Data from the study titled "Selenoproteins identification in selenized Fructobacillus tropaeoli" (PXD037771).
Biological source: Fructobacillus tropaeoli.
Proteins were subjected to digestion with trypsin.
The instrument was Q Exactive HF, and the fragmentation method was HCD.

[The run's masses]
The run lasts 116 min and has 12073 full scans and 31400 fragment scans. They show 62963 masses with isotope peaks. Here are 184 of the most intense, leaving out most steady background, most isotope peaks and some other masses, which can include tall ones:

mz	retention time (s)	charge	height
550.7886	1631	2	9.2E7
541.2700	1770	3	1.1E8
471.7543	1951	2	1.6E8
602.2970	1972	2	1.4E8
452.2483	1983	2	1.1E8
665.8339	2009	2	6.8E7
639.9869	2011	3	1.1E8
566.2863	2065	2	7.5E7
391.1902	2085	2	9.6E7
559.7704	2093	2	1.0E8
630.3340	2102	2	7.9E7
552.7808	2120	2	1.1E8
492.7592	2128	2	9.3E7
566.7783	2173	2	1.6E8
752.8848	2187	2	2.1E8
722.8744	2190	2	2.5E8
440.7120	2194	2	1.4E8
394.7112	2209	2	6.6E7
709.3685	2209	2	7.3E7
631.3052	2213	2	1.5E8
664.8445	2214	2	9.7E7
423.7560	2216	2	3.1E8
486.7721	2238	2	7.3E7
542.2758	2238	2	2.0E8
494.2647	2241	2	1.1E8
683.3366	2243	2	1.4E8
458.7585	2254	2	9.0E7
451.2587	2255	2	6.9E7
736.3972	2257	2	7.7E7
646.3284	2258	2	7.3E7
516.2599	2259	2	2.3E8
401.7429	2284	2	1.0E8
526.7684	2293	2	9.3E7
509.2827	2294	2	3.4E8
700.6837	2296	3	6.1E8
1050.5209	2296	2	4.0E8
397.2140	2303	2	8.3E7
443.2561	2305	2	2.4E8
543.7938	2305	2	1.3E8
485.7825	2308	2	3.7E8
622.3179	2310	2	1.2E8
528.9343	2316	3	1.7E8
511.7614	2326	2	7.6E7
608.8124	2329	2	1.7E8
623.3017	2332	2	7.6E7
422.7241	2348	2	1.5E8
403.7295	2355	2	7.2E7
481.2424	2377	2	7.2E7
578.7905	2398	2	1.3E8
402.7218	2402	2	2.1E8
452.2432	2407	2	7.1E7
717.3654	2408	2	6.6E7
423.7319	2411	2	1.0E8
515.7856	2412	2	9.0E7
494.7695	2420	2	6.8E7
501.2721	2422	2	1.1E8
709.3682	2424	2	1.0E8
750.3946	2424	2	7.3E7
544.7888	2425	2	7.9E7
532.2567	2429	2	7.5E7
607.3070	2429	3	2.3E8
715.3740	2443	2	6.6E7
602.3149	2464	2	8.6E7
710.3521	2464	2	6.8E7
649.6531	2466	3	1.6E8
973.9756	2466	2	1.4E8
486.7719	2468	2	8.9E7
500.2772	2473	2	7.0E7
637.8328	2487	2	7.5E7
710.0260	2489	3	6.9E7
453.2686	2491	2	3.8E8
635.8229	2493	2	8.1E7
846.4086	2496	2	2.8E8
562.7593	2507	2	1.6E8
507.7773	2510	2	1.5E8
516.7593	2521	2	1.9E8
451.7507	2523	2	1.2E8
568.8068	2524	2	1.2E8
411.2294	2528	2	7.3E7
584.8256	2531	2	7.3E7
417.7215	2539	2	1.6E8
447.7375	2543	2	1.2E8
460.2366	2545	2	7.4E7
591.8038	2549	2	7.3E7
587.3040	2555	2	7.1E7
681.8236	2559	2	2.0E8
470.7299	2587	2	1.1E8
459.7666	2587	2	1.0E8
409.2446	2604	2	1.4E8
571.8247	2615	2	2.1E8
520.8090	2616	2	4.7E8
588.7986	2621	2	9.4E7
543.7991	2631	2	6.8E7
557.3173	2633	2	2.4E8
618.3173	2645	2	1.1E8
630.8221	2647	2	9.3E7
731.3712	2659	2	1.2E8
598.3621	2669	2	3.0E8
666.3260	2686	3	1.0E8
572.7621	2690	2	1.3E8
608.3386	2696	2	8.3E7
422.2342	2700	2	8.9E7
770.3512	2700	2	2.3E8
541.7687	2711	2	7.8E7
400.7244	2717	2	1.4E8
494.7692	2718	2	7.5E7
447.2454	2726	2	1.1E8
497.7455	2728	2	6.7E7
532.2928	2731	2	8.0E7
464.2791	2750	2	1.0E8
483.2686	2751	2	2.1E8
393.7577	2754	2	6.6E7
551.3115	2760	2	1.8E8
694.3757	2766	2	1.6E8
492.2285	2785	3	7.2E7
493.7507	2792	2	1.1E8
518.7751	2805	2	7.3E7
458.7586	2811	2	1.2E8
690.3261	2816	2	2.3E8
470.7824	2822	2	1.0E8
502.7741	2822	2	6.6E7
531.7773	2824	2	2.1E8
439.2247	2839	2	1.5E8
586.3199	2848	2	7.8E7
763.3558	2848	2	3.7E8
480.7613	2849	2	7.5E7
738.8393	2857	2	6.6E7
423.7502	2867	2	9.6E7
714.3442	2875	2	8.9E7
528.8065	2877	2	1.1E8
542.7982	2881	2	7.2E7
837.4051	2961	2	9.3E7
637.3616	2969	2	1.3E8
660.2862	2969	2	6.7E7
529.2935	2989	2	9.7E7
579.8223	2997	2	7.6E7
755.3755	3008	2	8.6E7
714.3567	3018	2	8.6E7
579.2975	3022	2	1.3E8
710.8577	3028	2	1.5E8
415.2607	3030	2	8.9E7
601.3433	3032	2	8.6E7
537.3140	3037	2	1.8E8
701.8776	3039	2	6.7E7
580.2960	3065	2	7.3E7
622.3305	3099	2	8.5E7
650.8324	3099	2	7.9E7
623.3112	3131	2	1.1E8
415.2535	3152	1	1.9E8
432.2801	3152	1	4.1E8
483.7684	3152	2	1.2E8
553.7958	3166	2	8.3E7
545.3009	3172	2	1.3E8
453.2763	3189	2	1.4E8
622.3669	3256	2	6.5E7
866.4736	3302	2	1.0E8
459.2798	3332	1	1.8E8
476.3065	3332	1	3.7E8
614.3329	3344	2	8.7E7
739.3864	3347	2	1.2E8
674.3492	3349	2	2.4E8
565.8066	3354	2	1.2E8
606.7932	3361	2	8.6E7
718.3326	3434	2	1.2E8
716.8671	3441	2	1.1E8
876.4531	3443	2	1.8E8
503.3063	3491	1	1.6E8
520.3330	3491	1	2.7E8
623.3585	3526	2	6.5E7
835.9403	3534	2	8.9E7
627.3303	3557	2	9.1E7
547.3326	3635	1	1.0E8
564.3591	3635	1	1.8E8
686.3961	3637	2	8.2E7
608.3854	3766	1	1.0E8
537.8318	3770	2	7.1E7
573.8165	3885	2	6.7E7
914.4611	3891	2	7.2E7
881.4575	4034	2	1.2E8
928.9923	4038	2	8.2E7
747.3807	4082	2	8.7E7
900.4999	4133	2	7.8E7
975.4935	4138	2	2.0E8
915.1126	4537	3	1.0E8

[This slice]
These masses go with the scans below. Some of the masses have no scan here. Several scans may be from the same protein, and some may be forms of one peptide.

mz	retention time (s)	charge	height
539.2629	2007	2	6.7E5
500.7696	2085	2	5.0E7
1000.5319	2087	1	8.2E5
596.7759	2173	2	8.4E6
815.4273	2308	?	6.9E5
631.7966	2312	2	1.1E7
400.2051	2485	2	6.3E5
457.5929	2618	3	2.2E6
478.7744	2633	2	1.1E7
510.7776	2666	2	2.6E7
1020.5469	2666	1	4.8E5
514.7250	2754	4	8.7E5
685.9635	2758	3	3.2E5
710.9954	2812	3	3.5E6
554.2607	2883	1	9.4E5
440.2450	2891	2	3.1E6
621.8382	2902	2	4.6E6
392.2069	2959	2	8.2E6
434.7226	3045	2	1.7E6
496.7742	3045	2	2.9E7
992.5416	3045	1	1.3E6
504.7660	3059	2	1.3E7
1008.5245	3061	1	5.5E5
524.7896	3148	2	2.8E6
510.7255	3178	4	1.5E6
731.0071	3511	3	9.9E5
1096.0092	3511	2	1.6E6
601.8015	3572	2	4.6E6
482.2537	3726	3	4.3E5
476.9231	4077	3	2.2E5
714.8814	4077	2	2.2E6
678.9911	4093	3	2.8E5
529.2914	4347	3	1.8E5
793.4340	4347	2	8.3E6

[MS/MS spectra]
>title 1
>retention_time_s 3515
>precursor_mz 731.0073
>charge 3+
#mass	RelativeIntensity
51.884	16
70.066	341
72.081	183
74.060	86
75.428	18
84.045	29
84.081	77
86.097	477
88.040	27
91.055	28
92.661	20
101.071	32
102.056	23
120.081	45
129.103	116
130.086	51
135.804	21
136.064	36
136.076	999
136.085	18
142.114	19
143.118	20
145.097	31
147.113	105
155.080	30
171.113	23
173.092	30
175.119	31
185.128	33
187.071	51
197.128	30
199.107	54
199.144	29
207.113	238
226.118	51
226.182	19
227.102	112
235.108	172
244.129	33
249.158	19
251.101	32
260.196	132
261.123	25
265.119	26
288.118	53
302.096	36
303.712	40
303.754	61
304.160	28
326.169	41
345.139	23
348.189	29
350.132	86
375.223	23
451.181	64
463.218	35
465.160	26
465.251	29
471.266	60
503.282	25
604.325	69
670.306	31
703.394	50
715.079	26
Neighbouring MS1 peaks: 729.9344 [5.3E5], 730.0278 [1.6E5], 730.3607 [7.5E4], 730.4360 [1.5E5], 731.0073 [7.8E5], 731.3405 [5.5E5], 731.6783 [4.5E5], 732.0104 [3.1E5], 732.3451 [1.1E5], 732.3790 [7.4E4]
Fragment assignments: {"70.066": "Imm-P", "72.081": "Imm-V", "74.060": "y1^2", "84.045": "Imm-E-H2O", "84.081": "Imm-K-NH3", "86.097": "Imm-L/I", "88.040": "Imm-D", "101.071": "Imm-Q", "102.056": "Imm-E", "129.103": "y1-H2O", "130.086": "y1-NH3", "136.076": "Imm-Y", "145.097": "TA-CO internal", "147.113": "y1", "155.080": "TA-H2O internal", "173.092": "TA internal", "187.071": "GE internal", "199.107": "PE-CO internal", "207.113": "a2", "227.102": "PE internal", "235.108": "b2", "260.196": "y2", "261.123": "YP internal", "265.119": "YT internal", "288.118": "TAD internal", "302.096": "DGE internal", "326.169": "PEV internal", "345.139": "TQD internal", "348.189": "b3", "350.132": "GEY internal", "375.223": "y3", "451.181": "GEYT internal", "463.218": "b4", "465.160": "DGEY internal", "465.251": "y8^2", "503.282": "y4", "604.325": "y5", "670.306": "PEVTQD internal", "703.394": "y6"}
Peptide candidates: {"AYLDGEYTADYPEVTQDLK": "99%"}
Protein: Phosphoketolase (FTRO_0080320, A0A3F3H105)

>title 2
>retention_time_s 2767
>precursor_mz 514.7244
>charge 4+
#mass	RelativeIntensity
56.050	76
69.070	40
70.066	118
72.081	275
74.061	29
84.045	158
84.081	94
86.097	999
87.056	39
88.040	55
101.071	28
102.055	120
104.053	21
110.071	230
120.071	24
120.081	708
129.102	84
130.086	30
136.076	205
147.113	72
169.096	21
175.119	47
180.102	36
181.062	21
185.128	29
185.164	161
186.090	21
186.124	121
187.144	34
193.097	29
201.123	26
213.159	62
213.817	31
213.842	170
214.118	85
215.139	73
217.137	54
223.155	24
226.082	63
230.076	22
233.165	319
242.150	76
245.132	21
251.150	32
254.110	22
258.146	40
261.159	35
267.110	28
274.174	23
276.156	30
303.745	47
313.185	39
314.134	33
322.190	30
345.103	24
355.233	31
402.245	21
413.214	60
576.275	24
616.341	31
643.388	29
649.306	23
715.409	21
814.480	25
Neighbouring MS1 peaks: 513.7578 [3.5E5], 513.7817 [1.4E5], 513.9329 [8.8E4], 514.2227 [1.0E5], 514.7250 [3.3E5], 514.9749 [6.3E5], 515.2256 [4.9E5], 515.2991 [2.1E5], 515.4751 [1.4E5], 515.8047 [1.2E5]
Fragment assignments: {"74.061": "y1^2", "84.045": "Imm-E-H2O", "84.081": "Imm-K-NH3", "86.097": "Imm-L/I", "87.056": "Imm-N", "88.040": "Imm-D", "102.055": "Imm-E", "104.053": "Imm-M", "110.071": "Imm-H", "120.081": "Imm-F", "129.102": "y1-H2O", "130.086": "y1-NH3", "136.076": "Imm-Y", "147.113": "y1", "223.155": "IH-CO internal", "230.076": "ND internal", "233.165": "a2", "251.150": "IH internal", "258.146": "y2-H2O", "261.159": "b2", "267.110": "HE internal", "276.156": "y2", "345.103": "NDD internal", "413.214": "y3", "576.275": "y4"}
Peptide candidates: {"FIENDDIHDYM[Oxidation]AYHEK": "90%"}
Protein: Phosphoketolase (FTRO_0080320, A0A3F3H105)
Probably mixed in: NVVVEAIQR/2 at m/z 514.30, with y1 175.119, b2 214.118, b3 313.185, y5 616.341, y6 715.409, y7 814.480

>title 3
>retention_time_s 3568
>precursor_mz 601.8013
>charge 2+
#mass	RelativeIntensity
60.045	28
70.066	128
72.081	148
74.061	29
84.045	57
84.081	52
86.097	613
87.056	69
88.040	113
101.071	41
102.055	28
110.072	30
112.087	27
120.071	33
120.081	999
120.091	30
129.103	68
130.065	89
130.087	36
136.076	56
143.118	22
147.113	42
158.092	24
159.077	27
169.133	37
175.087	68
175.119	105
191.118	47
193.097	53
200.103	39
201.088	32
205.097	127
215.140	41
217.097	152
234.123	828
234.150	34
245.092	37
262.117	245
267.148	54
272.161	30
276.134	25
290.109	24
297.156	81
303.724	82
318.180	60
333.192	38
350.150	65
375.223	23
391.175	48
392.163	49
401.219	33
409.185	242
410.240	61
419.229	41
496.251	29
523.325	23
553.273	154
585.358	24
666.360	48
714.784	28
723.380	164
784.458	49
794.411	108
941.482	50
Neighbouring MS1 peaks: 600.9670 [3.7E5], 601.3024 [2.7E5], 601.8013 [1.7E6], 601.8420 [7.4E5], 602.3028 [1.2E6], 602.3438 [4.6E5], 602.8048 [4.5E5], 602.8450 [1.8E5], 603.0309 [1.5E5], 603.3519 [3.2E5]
Fragment assignments: {"60.045": "Imm-S", "86.097": "Imm-L/I", "87.056": "a1", "112.087": "Imm-R-NH3", "120.081": "Imm-F", "136.076": "Imm-Y", "158.092": "y1-NH3", "159.077": "SA internal", "175.119": "y1", "234.123": "a2", "245.092": "b2-NH3", "262.117": "b2", "276.134": "FAG internal", "333.192": "y3", "391.175": "b3-H2O", "392.163": "b3-NH3", "409.185": "b3", "496.251": "y4", "553.273": "y5", "666.360": "y6", "723.380": "y7", "794.411": "y8", "941.482": "y9"}
Peptide candidates: {"NFFAGLGYSAR": "99%"}
Protein: Phosphoketolase (FTRO_0080320, A0A3F3H105)
Probably mixed in: FGLTPAQIIDK/2 at m/z 601.84, with y1 147.113, b2 205.097, b3 318.180, y3 375.223, b4 419.229, y7 784.458

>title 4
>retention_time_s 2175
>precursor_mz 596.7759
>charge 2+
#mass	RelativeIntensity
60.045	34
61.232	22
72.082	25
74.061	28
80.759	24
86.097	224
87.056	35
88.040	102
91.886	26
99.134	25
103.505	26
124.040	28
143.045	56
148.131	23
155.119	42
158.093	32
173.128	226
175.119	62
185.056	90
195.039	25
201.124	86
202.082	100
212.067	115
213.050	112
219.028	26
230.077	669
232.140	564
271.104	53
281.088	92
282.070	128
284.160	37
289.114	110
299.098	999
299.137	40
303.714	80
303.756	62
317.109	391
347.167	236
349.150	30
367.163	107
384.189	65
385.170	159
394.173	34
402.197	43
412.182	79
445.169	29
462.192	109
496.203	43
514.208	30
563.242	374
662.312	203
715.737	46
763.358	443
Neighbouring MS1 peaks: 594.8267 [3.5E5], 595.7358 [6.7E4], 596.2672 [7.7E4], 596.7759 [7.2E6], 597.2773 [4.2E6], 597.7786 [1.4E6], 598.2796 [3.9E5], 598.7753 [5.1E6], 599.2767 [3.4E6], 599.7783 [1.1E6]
Fragment assignments: {"60.045": "Imm-S", "72.082": "Imm-V", "74.061": "Imm-T", "86.097": "Imm-L/I", "87.056": "Imm-N", "88.040": "a1", "158.093": "y1-NH3", "173.128": "SI-CO internal", "175.119": "y1", "201.124": "SI internal", "202.082": "a2", "212.067": "b2-H2O", "213.050": "b2-NH3", "230.077": "b2", "232.140": "y2", "289.114": "a3", "299.098": "b3-H2O", "317.109": "b3", "347.167": "y3", "412.182": "b4-H2O", "445.169": "y4-NH3", "462.192": "y4", "563.242": "y5", "662.312": "y6", "763.358": "y7"}
Peptide candidates: {"DNSITVTDDGR": "99%"}
Protein: DNA gyrase subunit B (gyrB, A0A3F3H2H0)

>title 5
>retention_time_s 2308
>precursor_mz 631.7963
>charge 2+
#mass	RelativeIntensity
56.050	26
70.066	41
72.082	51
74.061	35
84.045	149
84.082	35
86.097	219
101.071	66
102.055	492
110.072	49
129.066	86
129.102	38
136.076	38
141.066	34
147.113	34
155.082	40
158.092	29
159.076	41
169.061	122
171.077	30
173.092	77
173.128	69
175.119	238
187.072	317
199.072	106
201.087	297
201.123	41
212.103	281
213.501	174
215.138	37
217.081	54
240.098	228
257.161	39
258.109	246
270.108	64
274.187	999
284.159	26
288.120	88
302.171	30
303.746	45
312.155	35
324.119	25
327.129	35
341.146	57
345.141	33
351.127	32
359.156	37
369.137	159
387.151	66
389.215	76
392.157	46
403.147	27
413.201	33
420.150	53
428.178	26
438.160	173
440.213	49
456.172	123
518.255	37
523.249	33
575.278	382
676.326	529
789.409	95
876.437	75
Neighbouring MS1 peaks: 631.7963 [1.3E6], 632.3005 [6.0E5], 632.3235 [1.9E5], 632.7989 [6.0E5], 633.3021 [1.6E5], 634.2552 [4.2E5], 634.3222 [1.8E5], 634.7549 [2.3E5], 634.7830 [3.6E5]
Fragment assignments: {"72.082": "Imm-V", "74.061": "Imm-T", "84.045": "Imm-E-H2O", "86.097": "Imm-L/I", "101.071": "GA-CO internal", "102.055": "a1", "129.066": "GA internal", "158.092": "y1-NH3", "159.076": "a2", "169.061": "b2-H2O", "173.092": "AE-CO internal", "173.128": "SL-CO internal", "175.119": "y1", "187.072": "b2", "199.072": "ES-H2O internal", "201.087": "AE internal", "201.123": "SL internal", "215.138": "LT internal", "217.081": "ES internal", "240.098": "b3-H2O", "257.161": "y2-NH3", "258.109": "b3", "270.108": "AES-H2O internal", "274.187": "y2", "284.159": "SLT-H2O internal", "288.120": "AES internal", "302.171": "SLT internal", "345.141": "GAES internal", "359.156": "a4", "369.137": "b4-H2O", "387.151": "b4", "389.215": "y3", "403.147": "TGED internal", "456.172": "b5-H2O", "518.255": "y4", "575.278": "y5", "676.326": "y6", "789.409": "y7", "876.437": "y8"}
Peptide candidates: {"EGAESLTGEDVR": "99%"}
Protein: DNA gyrase subunit B (gyrB, A0A3F3H2H0)

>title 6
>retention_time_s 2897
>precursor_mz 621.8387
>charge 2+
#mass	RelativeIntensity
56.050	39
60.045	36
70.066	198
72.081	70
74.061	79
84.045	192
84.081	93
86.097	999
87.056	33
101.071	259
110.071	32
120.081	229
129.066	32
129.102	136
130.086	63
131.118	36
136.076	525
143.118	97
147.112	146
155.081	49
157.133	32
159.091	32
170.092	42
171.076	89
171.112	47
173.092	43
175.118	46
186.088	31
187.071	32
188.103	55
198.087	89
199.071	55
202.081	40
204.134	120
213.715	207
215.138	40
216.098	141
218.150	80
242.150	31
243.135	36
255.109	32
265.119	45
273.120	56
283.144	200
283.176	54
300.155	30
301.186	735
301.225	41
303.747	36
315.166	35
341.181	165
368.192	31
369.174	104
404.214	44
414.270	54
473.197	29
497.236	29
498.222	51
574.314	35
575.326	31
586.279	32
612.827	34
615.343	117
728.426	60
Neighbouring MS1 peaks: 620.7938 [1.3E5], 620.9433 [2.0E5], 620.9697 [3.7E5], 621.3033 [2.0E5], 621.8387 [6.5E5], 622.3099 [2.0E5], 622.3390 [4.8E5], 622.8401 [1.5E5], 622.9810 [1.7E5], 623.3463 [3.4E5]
Fragment assignments: {"60.045": "Imm-S", "70.066": "Imm-P", "84.045": "Imm-E-H2O", "84.081": "Imm-K-NH3", "86.097": "Imm-L/I", "87.056": "Imm-N", "101.071": "a1", "129.102": "y1-H2O", "130.086": "y1-NH3", "143.118": "GL-CO internal", "147.112": "y1", "155.081": "PG internal", "171.112": "GL internal", "188.103": "a2", "198.087": "b2-H2O", "199.071": "b2-NH3", "202.081": "SN internal", "204.134": "y2", "215.138": "LE-CO internal", "216.098": "b2", "243.135": "LE internal", "255.109": "b3-H2O", "273.120": "b3", "283.176": "y3-H2O", "300.155": "GLE internal", "301.186": "y3", "315.166": "ISN internal", "368.192": "b4-H2O", "369.174": "b4-NH3", "414.270": "y4", "497.236": "b5-H2O", "498.222": "b5-NH3", "612.827": "precursor-H2O^2", "615.343": "y6", "728.426": "y7"}
Peptide candidates: {"QSGLEISNLPGK": "99%"}
Protein: DNA gyrase subunit B (gyrB, A0A3F3H2H0)

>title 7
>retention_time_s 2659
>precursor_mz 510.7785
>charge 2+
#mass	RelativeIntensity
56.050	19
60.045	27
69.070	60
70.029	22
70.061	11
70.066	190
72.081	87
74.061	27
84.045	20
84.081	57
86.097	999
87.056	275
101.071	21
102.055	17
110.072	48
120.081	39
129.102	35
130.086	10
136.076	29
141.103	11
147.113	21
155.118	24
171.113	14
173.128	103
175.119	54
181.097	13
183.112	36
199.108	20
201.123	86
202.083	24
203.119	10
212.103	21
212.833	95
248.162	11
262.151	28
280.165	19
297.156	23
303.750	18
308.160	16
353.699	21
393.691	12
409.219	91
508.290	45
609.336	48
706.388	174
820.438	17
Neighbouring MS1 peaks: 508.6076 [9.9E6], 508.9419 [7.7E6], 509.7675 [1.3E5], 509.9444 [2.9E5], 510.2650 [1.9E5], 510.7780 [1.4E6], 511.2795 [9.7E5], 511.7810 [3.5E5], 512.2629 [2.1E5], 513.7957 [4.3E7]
Fragment assignments: {"60.045": "Imm-S", "70.066": "Imm-P", "72.081": "Imm-V", "74.061": "Imm-T", "86.097": "Imm-L/I", "87.056": "Imm-N", "120.081": "Imm-F", "171.113": "PT-CO internal", "173.128": "a2", "175.119": "y1", "181.097": "PT-H2O internal", "183.112": "b2-H2O", "199.108": "PT internal", "201.123": "b2", "202.083": "SN internal", "212.103": "NP internal", "262.151": "y2", "297.156": "b3-H2O", "353.699": "y6^2", "409.219": "y3", "508.290": "y4", "609.336": "y5", "706.388": "y6", "820.438": "y7"}
Peptide candidates: {"ISNPTVFSR": "99%"}
Protein: Phosphoketolase (FTRO_0080320, A0A3F3H105)

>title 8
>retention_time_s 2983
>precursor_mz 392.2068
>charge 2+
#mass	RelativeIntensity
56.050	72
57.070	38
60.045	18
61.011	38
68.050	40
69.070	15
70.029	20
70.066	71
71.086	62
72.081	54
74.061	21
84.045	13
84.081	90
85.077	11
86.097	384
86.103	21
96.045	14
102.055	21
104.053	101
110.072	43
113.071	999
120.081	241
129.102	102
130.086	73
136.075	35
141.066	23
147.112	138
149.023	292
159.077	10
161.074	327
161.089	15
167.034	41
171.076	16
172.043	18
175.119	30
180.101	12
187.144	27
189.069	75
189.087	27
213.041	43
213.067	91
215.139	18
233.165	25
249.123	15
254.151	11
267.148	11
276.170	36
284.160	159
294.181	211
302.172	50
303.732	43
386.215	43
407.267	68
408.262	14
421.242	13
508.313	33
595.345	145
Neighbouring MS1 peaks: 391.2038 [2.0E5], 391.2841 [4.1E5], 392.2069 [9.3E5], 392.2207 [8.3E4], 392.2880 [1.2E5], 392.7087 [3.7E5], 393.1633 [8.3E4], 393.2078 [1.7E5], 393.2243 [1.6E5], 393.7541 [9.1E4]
Fragment assignments: {"60.045": "Imm-S", "74.061": "Imm-T", "84.081": "Imm-K-NH3", "86.097": "Imm-L/I", "104.053": "Imm-M", "120.081": "Imm-F", "129.102": "y1-H2O", "130.086": "y1-NH3", "147.112": "y1", "161.074": "a2", "189.069": "b2", "276.170": "y2-H2O", "284.160": "STL-H2O internal", "294.181": "y2", "302.172": "STL internal", "407.267": "y3", "508.313": "y4", "595.345": "y5"}
Peptide candidates: {"GMSTLFK": "99%"}
Protein: Phosphoketolase (FTRO_0080320, A0A3F3H105)

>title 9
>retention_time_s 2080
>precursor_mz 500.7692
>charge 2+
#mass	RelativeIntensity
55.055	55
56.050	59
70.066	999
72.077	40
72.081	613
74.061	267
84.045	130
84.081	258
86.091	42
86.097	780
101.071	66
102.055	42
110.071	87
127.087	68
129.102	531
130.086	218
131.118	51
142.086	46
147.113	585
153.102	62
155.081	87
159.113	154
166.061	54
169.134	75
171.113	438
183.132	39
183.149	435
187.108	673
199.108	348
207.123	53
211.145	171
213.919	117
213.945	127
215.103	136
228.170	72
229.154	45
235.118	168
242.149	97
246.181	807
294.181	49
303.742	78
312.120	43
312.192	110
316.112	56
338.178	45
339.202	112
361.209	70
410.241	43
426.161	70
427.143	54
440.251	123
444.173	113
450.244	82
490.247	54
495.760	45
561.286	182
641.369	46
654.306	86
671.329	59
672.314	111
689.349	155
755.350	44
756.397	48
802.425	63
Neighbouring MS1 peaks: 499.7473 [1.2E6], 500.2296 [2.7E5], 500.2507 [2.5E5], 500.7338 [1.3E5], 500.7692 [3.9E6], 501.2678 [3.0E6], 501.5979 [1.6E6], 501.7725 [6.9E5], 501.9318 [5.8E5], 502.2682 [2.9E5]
Fragment assignments: {"70.066": "Imm-P", "72.081": "Imm-V", "74.061": "a1", "84.045": "Imm-E-H2O", "84.081": "Imm-K-NH3", "86.097": "Imm-L/I", "101.071": "Imm-Q", "102.055": "Imm-E", "129.102": "y1-H2O", "130.086": "y1-NH3", "147.113": "y1", "171.113": "a2", "183.149": "PI-CO internal", "187.108": "DV-CO internal", "199.108": "b2", "211.145": "PI internal", "215.103": "DV internal", "228.170": "y2-H2O", "229.154": "y2-NH3", "242.149": "IQ internal", "246.181": "y2", "294.181": "b3-H2O", "312.192": "b3", "316.112": "AED internal", "339.202": "PIQ internal", "361.209": "y3", "410.241": "PIQA internal", "440.251": "b4", "444.173": "QAED internal", "450.244": "y8^2", "490.247": "y4", "561.286": "y5", "654.306": "PIQAED internal", "671.329": "y6-H2O", "672.314": "y6-NH3", "689.349": "y6", "755.350": "b7", "802.425": "y7"}
Peptide candidates: {"TPIQAEDVK": "99%"}
Protein: Phosphoketolase (FTRO_0080320, A0A3F3H105)

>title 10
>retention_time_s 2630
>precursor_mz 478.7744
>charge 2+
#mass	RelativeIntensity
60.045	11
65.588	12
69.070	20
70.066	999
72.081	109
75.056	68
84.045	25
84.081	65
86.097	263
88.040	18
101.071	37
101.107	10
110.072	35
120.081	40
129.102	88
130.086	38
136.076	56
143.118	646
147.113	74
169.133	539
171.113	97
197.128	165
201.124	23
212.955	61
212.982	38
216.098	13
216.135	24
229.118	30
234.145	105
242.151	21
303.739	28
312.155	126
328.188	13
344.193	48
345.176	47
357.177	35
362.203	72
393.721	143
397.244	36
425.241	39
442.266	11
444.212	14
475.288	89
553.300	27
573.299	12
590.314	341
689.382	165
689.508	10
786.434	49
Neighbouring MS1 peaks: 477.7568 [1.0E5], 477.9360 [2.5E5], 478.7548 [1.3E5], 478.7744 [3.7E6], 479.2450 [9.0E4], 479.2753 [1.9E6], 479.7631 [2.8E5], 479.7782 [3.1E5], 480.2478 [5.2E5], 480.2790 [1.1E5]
Fragment assignments: {"60.045": "Imm-S", "70.066": "Imm-P", "72.081": "Imm-V", "84.045": "Imm-Q-NH3", "84.081": "Imm-K-NH3", "86.097": "Imm-L/I", "88.040": "Imm-D", "101.071": "Imm-Q", "101.107": "Imm-K", "129.102": "y1-H2O", "130.086": "y1-NH3", "143.118": "a2", "147.113": "y1", "169.133": "PV-CO internal", "171.113": "b2", "197.128": "PV internal", "201.124": "DI-CO internal", "216.098": "QS internal", "216.135": "y2-H2O", "229.118": "DI internal", "234.145": "y2", "242.151": "IQ internal", "312.155": "PVD internal", "328.188": "VDI internal", "344.193": "y3-H2O", "345.176": "y3-NH3", "357.177": "DIQ internal", "362.203": "y3", "393.721": "y7^2", "425.241": "IPVD internal", "475.288": "y4", "553.300": "PVDIQ internal", "590.314": "y5", "689.382": "y6", "786.434": "y7"}
Peptide candidates: {"GIPVDIQSK": "99%"}
Protein: DNA gyrase subunit B (gyrB, A0A3F3H2H0)

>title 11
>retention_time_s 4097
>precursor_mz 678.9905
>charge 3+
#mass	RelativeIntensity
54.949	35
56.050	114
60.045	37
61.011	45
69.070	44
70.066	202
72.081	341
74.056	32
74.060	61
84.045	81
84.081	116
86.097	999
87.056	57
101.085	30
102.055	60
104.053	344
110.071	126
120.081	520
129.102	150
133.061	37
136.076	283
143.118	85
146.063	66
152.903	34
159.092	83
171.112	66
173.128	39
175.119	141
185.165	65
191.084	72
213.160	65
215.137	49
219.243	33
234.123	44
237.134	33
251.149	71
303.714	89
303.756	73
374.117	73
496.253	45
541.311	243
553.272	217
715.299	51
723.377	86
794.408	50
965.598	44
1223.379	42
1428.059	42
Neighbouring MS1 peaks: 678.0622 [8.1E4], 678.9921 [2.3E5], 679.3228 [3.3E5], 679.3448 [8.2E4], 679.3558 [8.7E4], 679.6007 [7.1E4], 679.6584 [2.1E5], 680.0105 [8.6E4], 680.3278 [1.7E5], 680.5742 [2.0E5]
Compared with scan 3, the neutral mass is about 832.36 Da heavier. Recurring here: scan 3's y1, y4, y5, y7 and y8.
Fragment assignments: {"60.045": "Imm-S", "84.045": "Imm-E-H2O", "84.081": "Imm-K-NH3", "86.097": "Imm-L/I", "87.056": "Imm-N", "102.055": "Imm-E", "104.053": "Imm-M", "120.081": "Imm-F", "136.076": "Imm-Y", "143.118": "GL-CO internal", "171.112": "GL internal", "175.119": "y1", "191.084": "a2", "374.117": "DEE internal", "496.253": "y4", "553.272": "y5", "723.377": "y7", "794.408": "y8"}
Peptide candidates: {"MSDEEIKNFFAGLGYSAR": "90%"}
Protein: Phosphoketolase (FTRO_0080320, A0A3F3H105)

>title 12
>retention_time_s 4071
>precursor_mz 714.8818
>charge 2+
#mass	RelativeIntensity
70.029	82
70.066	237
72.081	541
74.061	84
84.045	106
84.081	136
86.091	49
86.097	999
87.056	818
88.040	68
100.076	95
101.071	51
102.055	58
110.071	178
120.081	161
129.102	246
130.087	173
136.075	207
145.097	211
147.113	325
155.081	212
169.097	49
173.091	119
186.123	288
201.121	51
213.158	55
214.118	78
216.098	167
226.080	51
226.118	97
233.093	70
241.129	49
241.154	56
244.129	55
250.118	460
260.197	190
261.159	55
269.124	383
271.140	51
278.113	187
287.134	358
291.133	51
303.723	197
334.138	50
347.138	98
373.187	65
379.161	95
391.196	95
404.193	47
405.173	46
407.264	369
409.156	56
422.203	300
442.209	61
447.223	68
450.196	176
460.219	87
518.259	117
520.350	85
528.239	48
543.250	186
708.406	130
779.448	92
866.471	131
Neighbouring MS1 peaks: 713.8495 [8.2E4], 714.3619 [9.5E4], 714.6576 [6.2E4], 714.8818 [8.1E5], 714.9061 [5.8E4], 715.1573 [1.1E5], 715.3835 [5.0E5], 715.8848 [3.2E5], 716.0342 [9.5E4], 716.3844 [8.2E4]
Fragment assignments: {"74.061": "Imm-T", "84.081": "Imm-K-NH3", "86.097": "Imm-L/I", "87.056": "Imm-N", "120.081": "Imm-F", "129.102": "y1-H2O", "130.087": "y1-NH3", "136.075": "Imm-Y", "145.097": "a2", "147.113": "y1", "155.081": "b2-H2O", "173.091": "b2", "201.121": "LS internal", "216.098": "TN internal", "250.118": "NY-CO internal", "260.197": "y2", "261.159": "IF internal", "269.124": "b3-H2O", "278.113": "NY internal", "287.134": "b3", "347.138": "SAGM internal", "373.187": "AGMI internal", "379.161": "TNY internal", "391.196": "NYL internal", "407.264": "y3", "422.203": "a4", "450.196": "b4", "520.350": "y4", "708.406": "y6", "779.448": "y7", "866.471": "y8"}
Peptide candidates: {"ATNYLSAGMIFLK": "99%"}
Protein: Phosphoketolase (FTRO_0080320, A0A3F3H105)

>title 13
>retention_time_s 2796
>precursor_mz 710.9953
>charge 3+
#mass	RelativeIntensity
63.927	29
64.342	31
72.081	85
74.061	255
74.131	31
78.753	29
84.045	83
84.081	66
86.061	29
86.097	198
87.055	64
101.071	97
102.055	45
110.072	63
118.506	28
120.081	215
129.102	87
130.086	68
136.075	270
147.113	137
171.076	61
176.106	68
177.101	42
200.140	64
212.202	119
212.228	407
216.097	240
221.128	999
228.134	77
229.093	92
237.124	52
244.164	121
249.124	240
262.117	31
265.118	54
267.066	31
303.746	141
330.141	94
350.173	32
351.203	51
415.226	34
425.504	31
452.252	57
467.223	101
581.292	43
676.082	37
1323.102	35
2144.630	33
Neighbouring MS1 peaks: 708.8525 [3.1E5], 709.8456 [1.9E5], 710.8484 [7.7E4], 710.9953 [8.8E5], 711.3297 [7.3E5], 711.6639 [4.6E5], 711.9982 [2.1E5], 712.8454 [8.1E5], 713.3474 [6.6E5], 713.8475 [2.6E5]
Fragment assignments: {"74.061": "y1^2", "84.045": "Imm-E-H2O", "84.081": "Imm-K-NH3", "86.097": "Imm-L/I", "87.055": "Imm-N", "102.055": "Imm-E", "110.072": "Imm-H", "120.081": "Imm-F", "129.102": "y1-H2O", "130.086": "y1-NH3", "136.075": "Imm-Y", "147.113": "y1", "176.106": "y3^2", "200.140": "NI-CO internal", "216.097": "TN internal", "221.128": "a2", "228.134": "NI internal", "229.093": "NN internal", "237.124": "TY-CO internal", "249.124": "b2", "265.118": "TY internal", "330.141": "TNN internal", "350.173": "b3", "351.203": "y3", "452.252": "y4", "467.223": "y9^2", "581.292": "y5"}
Peptide candidates: {"TFTNNINTYEGGTHETGFK": "90%"}
Protein: DNA gyrase subunit B (gyrB, A0A3F3H2H0)

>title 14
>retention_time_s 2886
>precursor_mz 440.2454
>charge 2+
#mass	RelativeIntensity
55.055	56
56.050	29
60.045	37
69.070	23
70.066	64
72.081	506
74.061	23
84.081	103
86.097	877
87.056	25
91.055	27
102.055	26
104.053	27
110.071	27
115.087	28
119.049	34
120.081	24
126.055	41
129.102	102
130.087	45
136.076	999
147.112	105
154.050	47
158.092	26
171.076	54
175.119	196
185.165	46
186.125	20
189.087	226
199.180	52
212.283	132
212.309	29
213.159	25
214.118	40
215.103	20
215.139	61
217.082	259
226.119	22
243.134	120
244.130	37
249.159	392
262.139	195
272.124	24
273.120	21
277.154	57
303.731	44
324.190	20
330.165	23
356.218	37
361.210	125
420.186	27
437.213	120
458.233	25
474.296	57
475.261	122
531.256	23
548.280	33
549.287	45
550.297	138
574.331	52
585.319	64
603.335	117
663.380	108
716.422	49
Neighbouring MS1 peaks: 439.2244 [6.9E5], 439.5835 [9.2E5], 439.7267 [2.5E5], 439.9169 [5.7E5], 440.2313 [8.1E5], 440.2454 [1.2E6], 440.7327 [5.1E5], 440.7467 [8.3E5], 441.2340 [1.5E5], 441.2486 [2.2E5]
Fragment assignments: {"72.081": "Imm-V", "84.081": "Imm-K-NH3", "86.097": "Imm-L/I", "102.055": "Imm-E", "129.102": "y1-H2O", "130.087": "y1-NH3", "136.076": "Imm-Y", "147.112": "y1", "185.165": "LV-CO internal", "213.159": "LV internal", "215.103": "VD internal", "215.139": "LE-CO internal", "243.134": "LE internal", "244.130": "y2-H2O", "249.159": "a2", "262.139": "y2", "277.154": "b2", "356.218": "LEL internal", "361.210": "y3", "474.296": "y4", "585.319": "y5-H2O", "603.335": "y5", "716.422": "y6"}
Peptide candidates: {"YLELVDK": "99%"}
Protein: Phosphoketolase (FTRO_0080320, A0A3F3H105)

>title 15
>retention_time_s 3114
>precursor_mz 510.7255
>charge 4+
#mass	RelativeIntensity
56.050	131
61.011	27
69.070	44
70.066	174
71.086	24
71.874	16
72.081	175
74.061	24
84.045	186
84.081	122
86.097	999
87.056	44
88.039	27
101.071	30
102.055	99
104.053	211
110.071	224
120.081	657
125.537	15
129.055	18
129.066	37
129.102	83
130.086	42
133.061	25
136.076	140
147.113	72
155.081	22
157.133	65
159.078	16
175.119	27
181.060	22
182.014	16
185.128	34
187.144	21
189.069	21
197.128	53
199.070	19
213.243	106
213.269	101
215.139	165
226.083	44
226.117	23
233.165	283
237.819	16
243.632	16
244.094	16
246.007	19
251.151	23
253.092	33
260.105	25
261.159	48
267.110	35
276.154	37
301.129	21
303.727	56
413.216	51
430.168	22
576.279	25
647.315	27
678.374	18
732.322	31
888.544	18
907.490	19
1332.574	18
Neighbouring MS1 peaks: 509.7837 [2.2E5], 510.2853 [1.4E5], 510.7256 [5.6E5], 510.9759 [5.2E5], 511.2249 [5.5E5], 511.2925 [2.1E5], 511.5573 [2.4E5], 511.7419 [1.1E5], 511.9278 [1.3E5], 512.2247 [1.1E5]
Against scan 2, this peptide measures about 16.00 Da lighter. Shared peaks include that scan's b2, y1, y1^2, y2, y3 and y4.
Fragment assignments: {"74.061": "y1^2", "84.045": "Imm-E-H2O", "84.081": "Imm-K-NH3", "86.097": "Imm-L/I", "87.056": "Imm-N", "88.039": "Imm-D", "102.055": "Imm-E", "104.053": "Imm-M", "110.071": "Imm-H", "120.081": "Imm-F", "129.102": "y1-H2O", "130.086": "y1-NH3", "136.076": "Imm-Y", "147.113": "y1", "226.083": "EN-H2O internal", "233.165": "a2", "244.094": "EN internal", "251.151": "IH internal", "253.092": "HD internal", "261.159": "b2", "267.110": "HE internal", "276.154": "y2", "301.129": "YH internal", "413.216": "y3", "576.279": "y4", "647.315": "y5"}
Peptide candidates: {"FIENDDIHDYMAYHEK": "90%"}
Protein: Phosphoketolase (FTRO_0080320, A0A3F3H105)

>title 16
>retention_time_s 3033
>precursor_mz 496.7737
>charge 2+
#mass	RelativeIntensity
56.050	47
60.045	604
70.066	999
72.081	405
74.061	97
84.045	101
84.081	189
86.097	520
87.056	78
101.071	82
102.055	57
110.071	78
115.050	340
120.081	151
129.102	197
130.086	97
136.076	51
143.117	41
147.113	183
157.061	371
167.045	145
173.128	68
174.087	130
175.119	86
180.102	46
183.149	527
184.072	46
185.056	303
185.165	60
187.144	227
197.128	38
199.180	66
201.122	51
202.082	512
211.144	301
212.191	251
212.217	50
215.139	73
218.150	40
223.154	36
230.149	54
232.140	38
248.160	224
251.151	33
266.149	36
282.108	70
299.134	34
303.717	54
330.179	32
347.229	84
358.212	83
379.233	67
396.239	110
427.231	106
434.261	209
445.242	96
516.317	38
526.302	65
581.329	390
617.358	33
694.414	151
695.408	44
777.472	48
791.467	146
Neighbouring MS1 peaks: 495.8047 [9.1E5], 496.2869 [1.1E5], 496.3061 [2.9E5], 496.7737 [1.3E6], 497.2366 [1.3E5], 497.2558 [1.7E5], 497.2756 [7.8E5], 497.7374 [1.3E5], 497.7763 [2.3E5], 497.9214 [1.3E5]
Fragment assignments: {"60.045": "a1", "70.066": "Imm-P", "72.081": "Imm-V", "74.061": "Imm-T", "84.081": "Imm-K-NH3", "86.097": "Imm-L/I", "87.056": "Imm-N", "120.081": "Imm-F", "129.102": "y1-H2O", "130.086": "y1-NH3", "147.113": "y1", "173.128": "VT-CO internal", "174.087": "a2", "183.149": "PL-CO internal", "184.072": "b2-H2O", "185.056": "b2-NH3", "201.122": "VT internal", "202.082": "b2", "211.144": "PL internal", "230.149": "y2-H2O", "248.160": "y2", "282.108": "b3-NH3", "299.134": "b3", "347.229": "y3", "358.212": "PLF internal", "396.239": "y7^2", "434.261": "y4", "445.242": "PLFS internal", "581.329": "y5", "694.414": "y6", "791.467": "y7"}
Peptide candidates: {"SNPLFSVTK": "99%"}
Protein: Phosphoketolase (FTRO_0080320, A0A3F3H105)

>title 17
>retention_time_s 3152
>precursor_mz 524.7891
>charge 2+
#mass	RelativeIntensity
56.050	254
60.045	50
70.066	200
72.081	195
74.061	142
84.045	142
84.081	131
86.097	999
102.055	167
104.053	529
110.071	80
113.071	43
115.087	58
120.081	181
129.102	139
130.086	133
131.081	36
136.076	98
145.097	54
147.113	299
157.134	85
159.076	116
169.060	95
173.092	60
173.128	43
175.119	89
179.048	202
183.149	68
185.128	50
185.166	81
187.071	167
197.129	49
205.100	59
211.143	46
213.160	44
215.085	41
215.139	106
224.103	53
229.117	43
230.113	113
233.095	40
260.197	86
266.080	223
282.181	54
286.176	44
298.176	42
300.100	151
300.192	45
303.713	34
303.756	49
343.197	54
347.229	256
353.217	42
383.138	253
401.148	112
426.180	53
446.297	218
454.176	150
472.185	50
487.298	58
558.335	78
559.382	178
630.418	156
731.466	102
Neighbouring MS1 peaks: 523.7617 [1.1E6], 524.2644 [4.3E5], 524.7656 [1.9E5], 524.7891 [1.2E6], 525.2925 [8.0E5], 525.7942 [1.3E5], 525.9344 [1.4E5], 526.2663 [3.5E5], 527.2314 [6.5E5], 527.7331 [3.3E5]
Fragment assignments: {"60.045": "Imm-S", "72.081": "Imm-V", "74.061": "Imm-T", "84.045": "Imm-E-H2O", "84.081": "Imm-K-NH3", "86.097": "Imm-L/I", "102.055": "a1", "104.053": "Imm-M", "129.102": "y1-H2O", "130.086": "y1-NH3", "145.097": "TA-CO internal", "147.113": "y1", "157.134": "AI-CO internal", "159.076": "a2", "169.060": "b2-H2O", "173.092": "TA internal", "185.128": "AI internal", "185.166": "IV-CO internal", "187.071": "b2", "205.100": "MT-CO internal", "213.160": "IV internal", "215.085": "MT-H2O internal", "233.095": "MT internal", "260.197": "y2", "282.181": "IVS-H2O internal", "286.176": "TAI internal", "300.100": "b3-H2O", "300.192": "IVS internal", "347.229": "y3", "401.148": "b4-H2O", "446.297": "y4", "472.185": "b5-H2O", "559.382": "y5", "630.418": "y6", "731.466": "y7"}
Peptide candidates: {"EGMTAIVSIK": "99%"}
Protein: DNA gyrase subunit B (gyrB, A0A3F3H2H0)

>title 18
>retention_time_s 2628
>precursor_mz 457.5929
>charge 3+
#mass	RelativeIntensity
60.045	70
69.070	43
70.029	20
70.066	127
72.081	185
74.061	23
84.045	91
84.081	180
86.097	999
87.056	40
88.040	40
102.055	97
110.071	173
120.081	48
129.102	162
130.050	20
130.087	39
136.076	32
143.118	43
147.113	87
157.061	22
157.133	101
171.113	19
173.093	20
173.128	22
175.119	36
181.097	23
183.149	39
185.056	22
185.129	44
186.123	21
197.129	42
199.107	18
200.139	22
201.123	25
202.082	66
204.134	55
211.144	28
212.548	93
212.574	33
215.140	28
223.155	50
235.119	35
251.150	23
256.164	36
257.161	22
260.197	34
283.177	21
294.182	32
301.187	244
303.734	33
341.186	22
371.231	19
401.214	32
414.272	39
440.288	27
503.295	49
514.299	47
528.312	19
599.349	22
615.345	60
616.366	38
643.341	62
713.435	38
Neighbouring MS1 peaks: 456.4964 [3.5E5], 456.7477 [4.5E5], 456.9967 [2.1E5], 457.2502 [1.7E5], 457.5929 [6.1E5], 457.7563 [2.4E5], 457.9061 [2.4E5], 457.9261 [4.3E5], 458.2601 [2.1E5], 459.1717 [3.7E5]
Relative to scan 6, this peptide measures about 128.09 Da heavier. Recurring here: that scan's y1, y2, y3, y4 and y6. Moved by the same mass: scan 6's b3 to 401.214 (b4 here).
Fragment assignments: {"60.045": "Imm-S", "70.066": "Imm-P", "74.061": "y1^2", "84.045": "Imm-E-H2O", "84.081": "Imm-K-NH3", "86.097": "Imm-L/I", "87.056": "Imm-N", "102.055": "Imm-E", "120.081": "b2-H2O^2", "129.102": "y1-H2O", "130.087": "y1-NH3", "143.118": "GL-CO internal", "147.113": "y1", "171.113": "GL internal", "173.128": "IS-CO internal", "183.149": "LP-CO internal", "186.123": "y2-H2O", "201.123": "IS internal", "202.082": "SN internal", "204.134": "y2", "211.144": "LP internal", "257.161": "b2", "283.177": "y3-H2O", "301.187": "y3", "401.214": "b4", "414.272": "y4", "514.299": "b5", "528.312": "y5", "615.345": "y6", "643.341": "b6"}
Peptide candidates: {"KQSGLEISNLPGK": "99%"}
Protein: DNA gyrase subunit B (gyrB, A0A3F3H2H0)

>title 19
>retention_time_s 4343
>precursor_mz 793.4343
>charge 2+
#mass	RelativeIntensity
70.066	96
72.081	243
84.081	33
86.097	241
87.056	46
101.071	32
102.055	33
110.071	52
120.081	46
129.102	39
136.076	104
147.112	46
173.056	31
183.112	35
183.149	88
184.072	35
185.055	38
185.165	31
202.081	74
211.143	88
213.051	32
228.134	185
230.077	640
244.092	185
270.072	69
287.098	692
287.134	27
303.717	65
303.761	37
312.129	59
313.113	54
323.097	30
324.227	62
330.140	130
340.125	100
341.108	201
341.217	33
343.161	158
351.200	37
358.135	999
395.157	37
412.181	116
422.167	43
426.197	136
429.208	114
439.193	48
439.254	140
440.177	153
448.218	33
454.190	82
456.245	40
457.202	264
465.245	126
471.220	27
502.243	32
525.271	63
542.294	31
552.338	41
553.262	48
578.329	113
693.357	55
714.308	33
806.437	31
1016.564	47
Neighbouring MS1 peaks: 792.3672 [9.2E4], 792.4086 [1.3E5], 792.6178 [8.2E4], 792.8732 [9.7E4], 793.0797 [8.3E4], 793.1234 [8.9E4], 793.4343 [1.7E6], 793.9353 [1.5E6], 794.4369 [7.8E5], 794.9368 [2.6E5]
Fragment assignments: {"70.066": "Imm-P", "72.081": "Imm-V", "84.081": "Imm-K-NH3", "86.097": "Imm-L/I", "87.056": "a1", "120.081": "Imm-F", "129.102": "y1-H2O", "147.112": "y1", "173.056": "DG internal", "183.149": "LP-CO internal", "202.081": "a2", "211.143": "LP internal", "213.051": "b2-NH3", "228.134": "LN internal", "230.077": "b2", "244.092": "DGA internal", "270.072": "b3-NH3", "287.098": "b3", "324.227": "LPI internal", "330.140": "a4", "340.125": "b4-H2O", "341.108": "b4-NH3", "341.217": "GAVL internal", "343.161": "DLN internal", "351.200": "y3", "358.135": "b4", "429.208": "a5", "439.193": "b5-H2O", "439.254": "PILD internal", "440.177": "b5-NH3", "448.218": "y4-NH3", "456.245": "LDLN internal", "457.202": "b5", "465.245": "y4", "552.338": "PILDL internal", "553.262": "b6-NH3", "578.329": "y5", "693.357": "y6", "806.437": "y7", "1016.564": "y9"}
Peptide candidates: {"NDGAVLPILDLNGFK": "99%"}
Protein: Phosphoketolase (FTRO_0080320, A0A3F3H105)

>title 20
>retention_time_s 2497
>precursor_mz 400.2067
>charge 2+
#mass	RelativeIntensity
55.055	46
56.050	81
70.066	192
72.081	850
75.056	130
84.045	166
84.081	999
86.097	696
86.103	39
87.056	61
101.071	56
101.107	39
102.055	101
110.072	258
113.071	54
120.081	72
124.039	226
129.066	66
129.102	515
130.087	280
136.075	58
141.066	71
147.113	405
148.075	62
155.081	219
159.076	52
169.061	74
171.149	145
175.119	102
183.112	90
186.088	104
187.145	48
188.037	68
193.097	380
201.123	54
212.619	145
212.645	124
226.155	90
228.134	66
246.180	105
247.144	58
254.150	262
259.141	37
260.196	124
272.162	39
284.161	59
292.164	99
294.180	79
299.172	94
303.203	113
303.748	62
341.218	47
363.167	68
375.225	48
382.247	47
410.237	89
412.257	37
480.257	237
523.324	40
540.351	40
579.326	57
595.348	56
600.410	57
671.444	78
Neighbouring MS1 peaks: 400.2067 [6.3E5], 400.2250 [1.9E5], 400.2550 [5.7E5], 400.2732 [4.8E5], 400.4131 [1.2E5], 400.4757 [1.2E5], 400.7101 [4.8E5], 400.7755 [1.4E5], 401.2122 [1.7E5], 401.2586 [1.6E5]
Relative to scan 8, the neutral mass is about 16.00 Da heavier. The peaks in common include that scan's y1, y2 and y5.
Fragment assignments: {"84.081": "Imm-K-NH3", "86.097": "Imm-L/I", "101.107": "Imm-K", "120.081": "Imm-F", "129.102": "y1-H2O", "130.087": "y1-NH3", "141.066": "b2-CH4SO", "147.113": "y1", "294.180": "y2", "595.348": "y5"}
Peptide candidates: {"GM[Oxidation]STLFK": "85%"}
Protein: Phosphoketolase (FTRO_0080320, A0A3F3H105)

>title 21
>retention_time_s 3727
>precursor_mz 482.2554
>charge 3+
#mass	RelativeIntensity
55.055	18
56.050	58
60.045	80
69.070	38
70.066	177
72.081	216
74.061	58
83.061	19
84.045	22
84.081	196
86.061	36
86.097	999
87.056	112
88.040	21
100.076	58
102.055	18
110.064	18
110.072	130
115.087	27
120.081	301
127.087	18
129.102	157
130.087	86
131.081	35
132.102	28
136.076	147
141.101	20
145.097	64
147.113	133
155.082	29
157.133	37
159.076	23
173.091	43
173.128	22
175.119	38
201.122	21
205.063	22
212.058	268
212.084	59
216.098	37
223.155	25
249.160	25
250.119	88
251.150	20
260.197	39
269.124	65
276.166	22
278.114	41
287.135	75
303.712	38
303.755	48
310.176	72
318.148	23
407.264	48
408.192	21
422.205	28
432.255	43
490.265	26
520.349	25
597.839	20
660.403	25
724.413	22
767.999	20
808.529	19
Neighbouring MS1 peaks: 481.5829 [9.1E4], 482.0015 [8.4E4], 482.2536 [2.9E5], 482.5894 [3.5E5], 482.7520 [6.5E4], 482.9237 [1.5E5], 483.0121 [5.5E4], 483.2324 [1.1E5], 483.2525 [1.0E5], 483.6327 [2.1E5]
Against scan 12, the neutral mass is about 16.00 Da heavier. The peaks in common include scan 12's b2, b3, y1, y2, y3 and y4. Shifted by that mass: scan 12's y6 to 724.413.
Fragment assignments: {"60.045": "Imm-S", "74.061": "y1^2", "84.081": "Imm-K-NH3", "86.097": "Imm-L/I", "87.056": "Imm-N", "120.081": "Imm-F", "129.102": "y1-H2O", "130.087": "y1-NH3", "131.081": "SA-CO internal", "136.076": "Imm-Y", "145.097": "a2", "147.113": "y1", "155.082": "b2-H2O", "159.076": "SA internal", "173.091": "b2", "173.128": "LS-CO internal", "201.122": "LS internal", "205.063": "GM[Oxidation] internal", "216.098": "TN internal", "250.119": "NY-CO internal", "260.197": "y2", "269.124": "b3-H2O", "278.114": "NY internal", "287.135": "b3", "318.148": "GM[Oxidation]I internal", "407.264": "y3", "408.192": "M[Oxidation]IF internal", "520.349": "y4", "724.413": "y6"}
Peptide candidates: {"ATNYLSAGM[Oxidation]IFLK": "99%"}
Protein: Phosphoketolase (FTRO_0080320, A0A3F3H105)

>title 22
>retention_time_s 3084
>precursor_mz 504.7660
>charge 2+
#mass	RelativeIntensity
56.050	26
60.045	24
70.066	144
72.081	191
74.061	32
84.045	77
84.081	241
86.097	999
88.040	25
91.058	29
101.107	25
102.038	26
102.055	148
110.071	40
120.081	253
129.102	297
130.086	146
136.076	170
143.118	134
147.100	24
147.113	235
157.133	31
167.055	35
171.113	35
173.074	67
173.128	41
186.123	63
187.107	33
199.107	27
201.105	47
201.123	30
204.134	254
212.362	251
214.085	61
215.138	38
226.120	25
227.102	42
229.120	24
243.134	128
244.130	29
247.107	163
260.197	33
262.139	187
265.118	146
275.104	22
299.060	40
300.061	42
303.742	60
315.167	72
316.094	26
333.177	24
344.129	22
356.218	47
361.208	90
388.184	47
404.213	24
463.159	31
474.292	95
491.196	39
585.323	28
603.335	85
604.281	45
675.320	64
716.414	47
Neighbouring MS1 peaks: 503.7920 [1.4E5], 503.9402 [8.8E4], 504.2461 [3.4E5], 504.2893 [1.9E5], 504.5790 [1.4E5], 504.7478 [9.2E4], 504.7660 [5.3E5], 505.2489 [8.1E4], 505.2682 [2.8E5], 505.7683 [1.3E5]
Relative to scan 14, this peptide measures about 129.04 Da heavier. Shared peaks include that scan's y1, y2, y3, y4, y5 and y6.
Fragment assignments: {"72.081": "Imm-V", "84.045": "Imm-E-H2O", "84.081": "Imm-K-NH3", "86.097": "Imm-L/I", "88.040": "Imm-D", "101.107": "Imm-K", "102.055": "a1", "129.102": "y1-H2O", "130.086": "y1-NH3", "136.076": "Imm-Y", "147.113": "y1", "215.138": "LE-CO internal", "243.134": "LE internal", "244.130": "y2-H2O", "262.139": "y2", "265.118": "a2", "275.104": "b2-H2O", "356.218": "LEL internal", "361.208": "y3", "388.184": "b3-H2O", "474.292": "y4", "585.323": "y5-H2O", "603.335": "y5", "716.414": "y6"}
Peptide candidates: {"EYLELVDK": "99%"}
Protein: Phosphoketolase (FTRO_0080320, A0A3F3H105)

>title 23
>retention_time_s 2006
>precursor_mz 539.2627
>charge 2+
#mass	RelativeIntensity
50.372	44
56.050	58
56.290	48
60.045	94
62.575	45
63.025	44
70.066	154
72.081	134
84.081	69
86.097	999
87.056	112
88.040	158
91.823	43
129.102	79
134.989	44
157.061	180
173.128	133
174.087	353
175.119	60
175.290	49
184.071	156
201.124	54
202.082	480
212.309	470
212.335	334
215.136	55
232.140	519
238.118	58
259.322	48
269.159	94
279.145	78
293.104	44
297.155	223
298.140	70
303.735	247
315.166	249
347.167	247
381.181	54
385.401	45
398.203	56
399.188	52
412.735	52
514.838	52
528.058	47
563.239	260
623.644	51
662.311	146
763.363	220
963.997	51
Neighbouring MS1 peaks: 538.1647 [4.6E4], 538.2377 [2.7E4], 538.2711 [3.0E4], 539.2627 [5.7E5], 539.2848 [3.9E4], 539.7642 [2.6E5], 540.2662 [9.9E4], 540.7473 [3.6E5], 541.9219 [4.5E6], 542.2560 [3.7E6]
Relative to scan 4, this peptide measures about 115.03 Da lighter. Shared peaks include scan 4's y1, y2, y3, y5, y6 and y7. Moved by the same mass: scan 4's b3 to 202.082 (b2 here).
Fragment assignments: {"60.045": "Imm-S", "72.081": "Imm-V", "86.097": "Imm-L/I", "87.056": "a1", "88.040": "Imm-D", "173.128": "SI-CO internal", "174.087": "a2", "175.119": "y1", "184.071": "b2-H2O", "201.124": "SI internal", "202.082": "b2", "232.140": "y2", "297.155": "b3-H2O", "298.140": "b3-NH3", "315.166": "b3", "347.167": "y3", "398.203": "b4-H2O", "399.188": "b4-NH3", "563.239": "y5", "662.311": "y6", "763.363": "y7"}
Peptide candidates: {"NSITVTDDGR": "99%"}
Protein: DNA gyrase subunit B (gyrB, A0A3F3H2H0)

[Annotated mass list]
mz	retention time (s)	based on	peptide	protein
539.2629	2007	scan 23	NSITVTDDGR	gyrB
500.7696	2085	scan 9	TPIQAEDVK	Phosphoketolase (A0A3F3H105)
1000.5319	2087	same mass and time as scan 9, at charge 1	TPIQAEDVK	Phosphoketolase (A0A3F3H105)
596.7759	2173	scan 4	DNSITVTDDGR	gyrB
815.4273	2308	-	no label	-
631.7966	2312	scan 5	EGAESLTGEDVR	gyrB
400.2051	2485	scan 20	GM[Oxidation]STLFK	Phosphoketolase (A0A3F3H105)
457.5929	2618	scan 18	KQSGLEISNLPGK	gyrB
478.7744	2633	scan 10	GIPVDIQSK	gyrB
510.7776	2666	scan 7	ISNPTVFSR	Phosphoketolase (A0A3F3H105)
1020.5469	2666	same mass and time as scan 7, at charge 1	ISNPTVFSR	Phosphoketolase (A0A3F3H105)
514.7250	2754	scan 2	FIENDDIHDYM[Oxidation]AYHEK	Phosphoketolase (A0A3F3H105)
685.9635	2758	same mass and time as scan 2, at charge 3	FIENDDIHDYM[Oxidation]AYHEK	Phosphoketolase (A0A3F3H105)
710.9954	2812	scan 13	TFTNNINTYEGGTHETGFK	gyrB
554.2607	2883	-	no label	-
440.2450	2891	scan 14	YLELVDK	Phosphoketolase (A0A3F3H105)
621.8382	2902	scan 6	QSGLEISNLPGK	gyrB
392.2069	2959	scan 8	GMSTLFK	Phosphoketolase (A0A3F3H105)
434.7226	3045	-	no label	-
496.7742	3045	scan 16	SNPLFSVTK	Phosphoketolase (A0A3F3H105)
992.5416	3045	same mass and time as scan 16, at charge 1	SNPLFSVTK	Phosphoketolase (A0A3F3H105)
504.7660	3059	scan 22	EYLELVDK	Phosphoketolase (A0A3F3H105)
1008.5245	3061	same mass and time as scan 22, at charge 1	EYLELVDK	Phosphoketolase (A0A3F3H105)
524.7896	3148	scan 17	EGMTAIVSIK	gyrB
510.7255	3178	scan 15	FIENDDIHDYMAYHEK	Phosphoketolase (A0A3F3H105)
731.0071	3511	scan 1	AYLDGEYTADYPEVTQDLK	Phosphoketolase (A0A3F3H105)
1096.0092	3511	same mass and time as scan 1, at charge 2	AYLDGEYTADYPEVTQDLK	Phosphoketolase (A0A3F3H105)
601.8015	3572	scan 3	NFFAGLGYSAR	Phosphoketolase (A0A3F3H105)
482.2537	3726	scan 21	ATNYLSAGM[Oxidation]IFLK	Phosphoketolase (A0A3F3H105)
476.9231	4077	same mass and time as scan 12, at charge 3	ATNYLSAGMIFLK	Phosphoketolase (A0A3F3H105)
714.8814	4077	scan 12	ATNYLSAGMIFLK	Phosphoketolase (A0A3F3H105)
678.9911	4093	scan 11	MSDEEIKNFFAGLGYSAR	Phosphoketolase (A0A3F3H105)
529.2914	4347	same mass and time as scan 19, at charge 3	NDGAVLPILDLNGFK	Phosphoketolase (A0A3F3H105)
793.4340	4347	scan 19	NDGAVLPILDLNGFK	Phosphoketolase (A0A3F3H105)

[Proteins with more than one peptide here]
- Scans 1, 2, 3, 7, 8, 9, 11, 12, 14, 15, 16, 19, 20, 21 and 22: 12 peptides of Phosphoketolase (FTRO_0080320, A0A3F3H105). These scans cover residues 8-15, 19-49, 97-122 and 195-252 of its 817 residues.
- Scans 4, 5, 6, 10, 13, 17, 18 and 23: 8 peptides of DNA gyrase subunit B (gyrB, A0A3F3H2H0). These scans cover residues 91-110, 297-315, 334-355 and 423-435 of its 665 residues.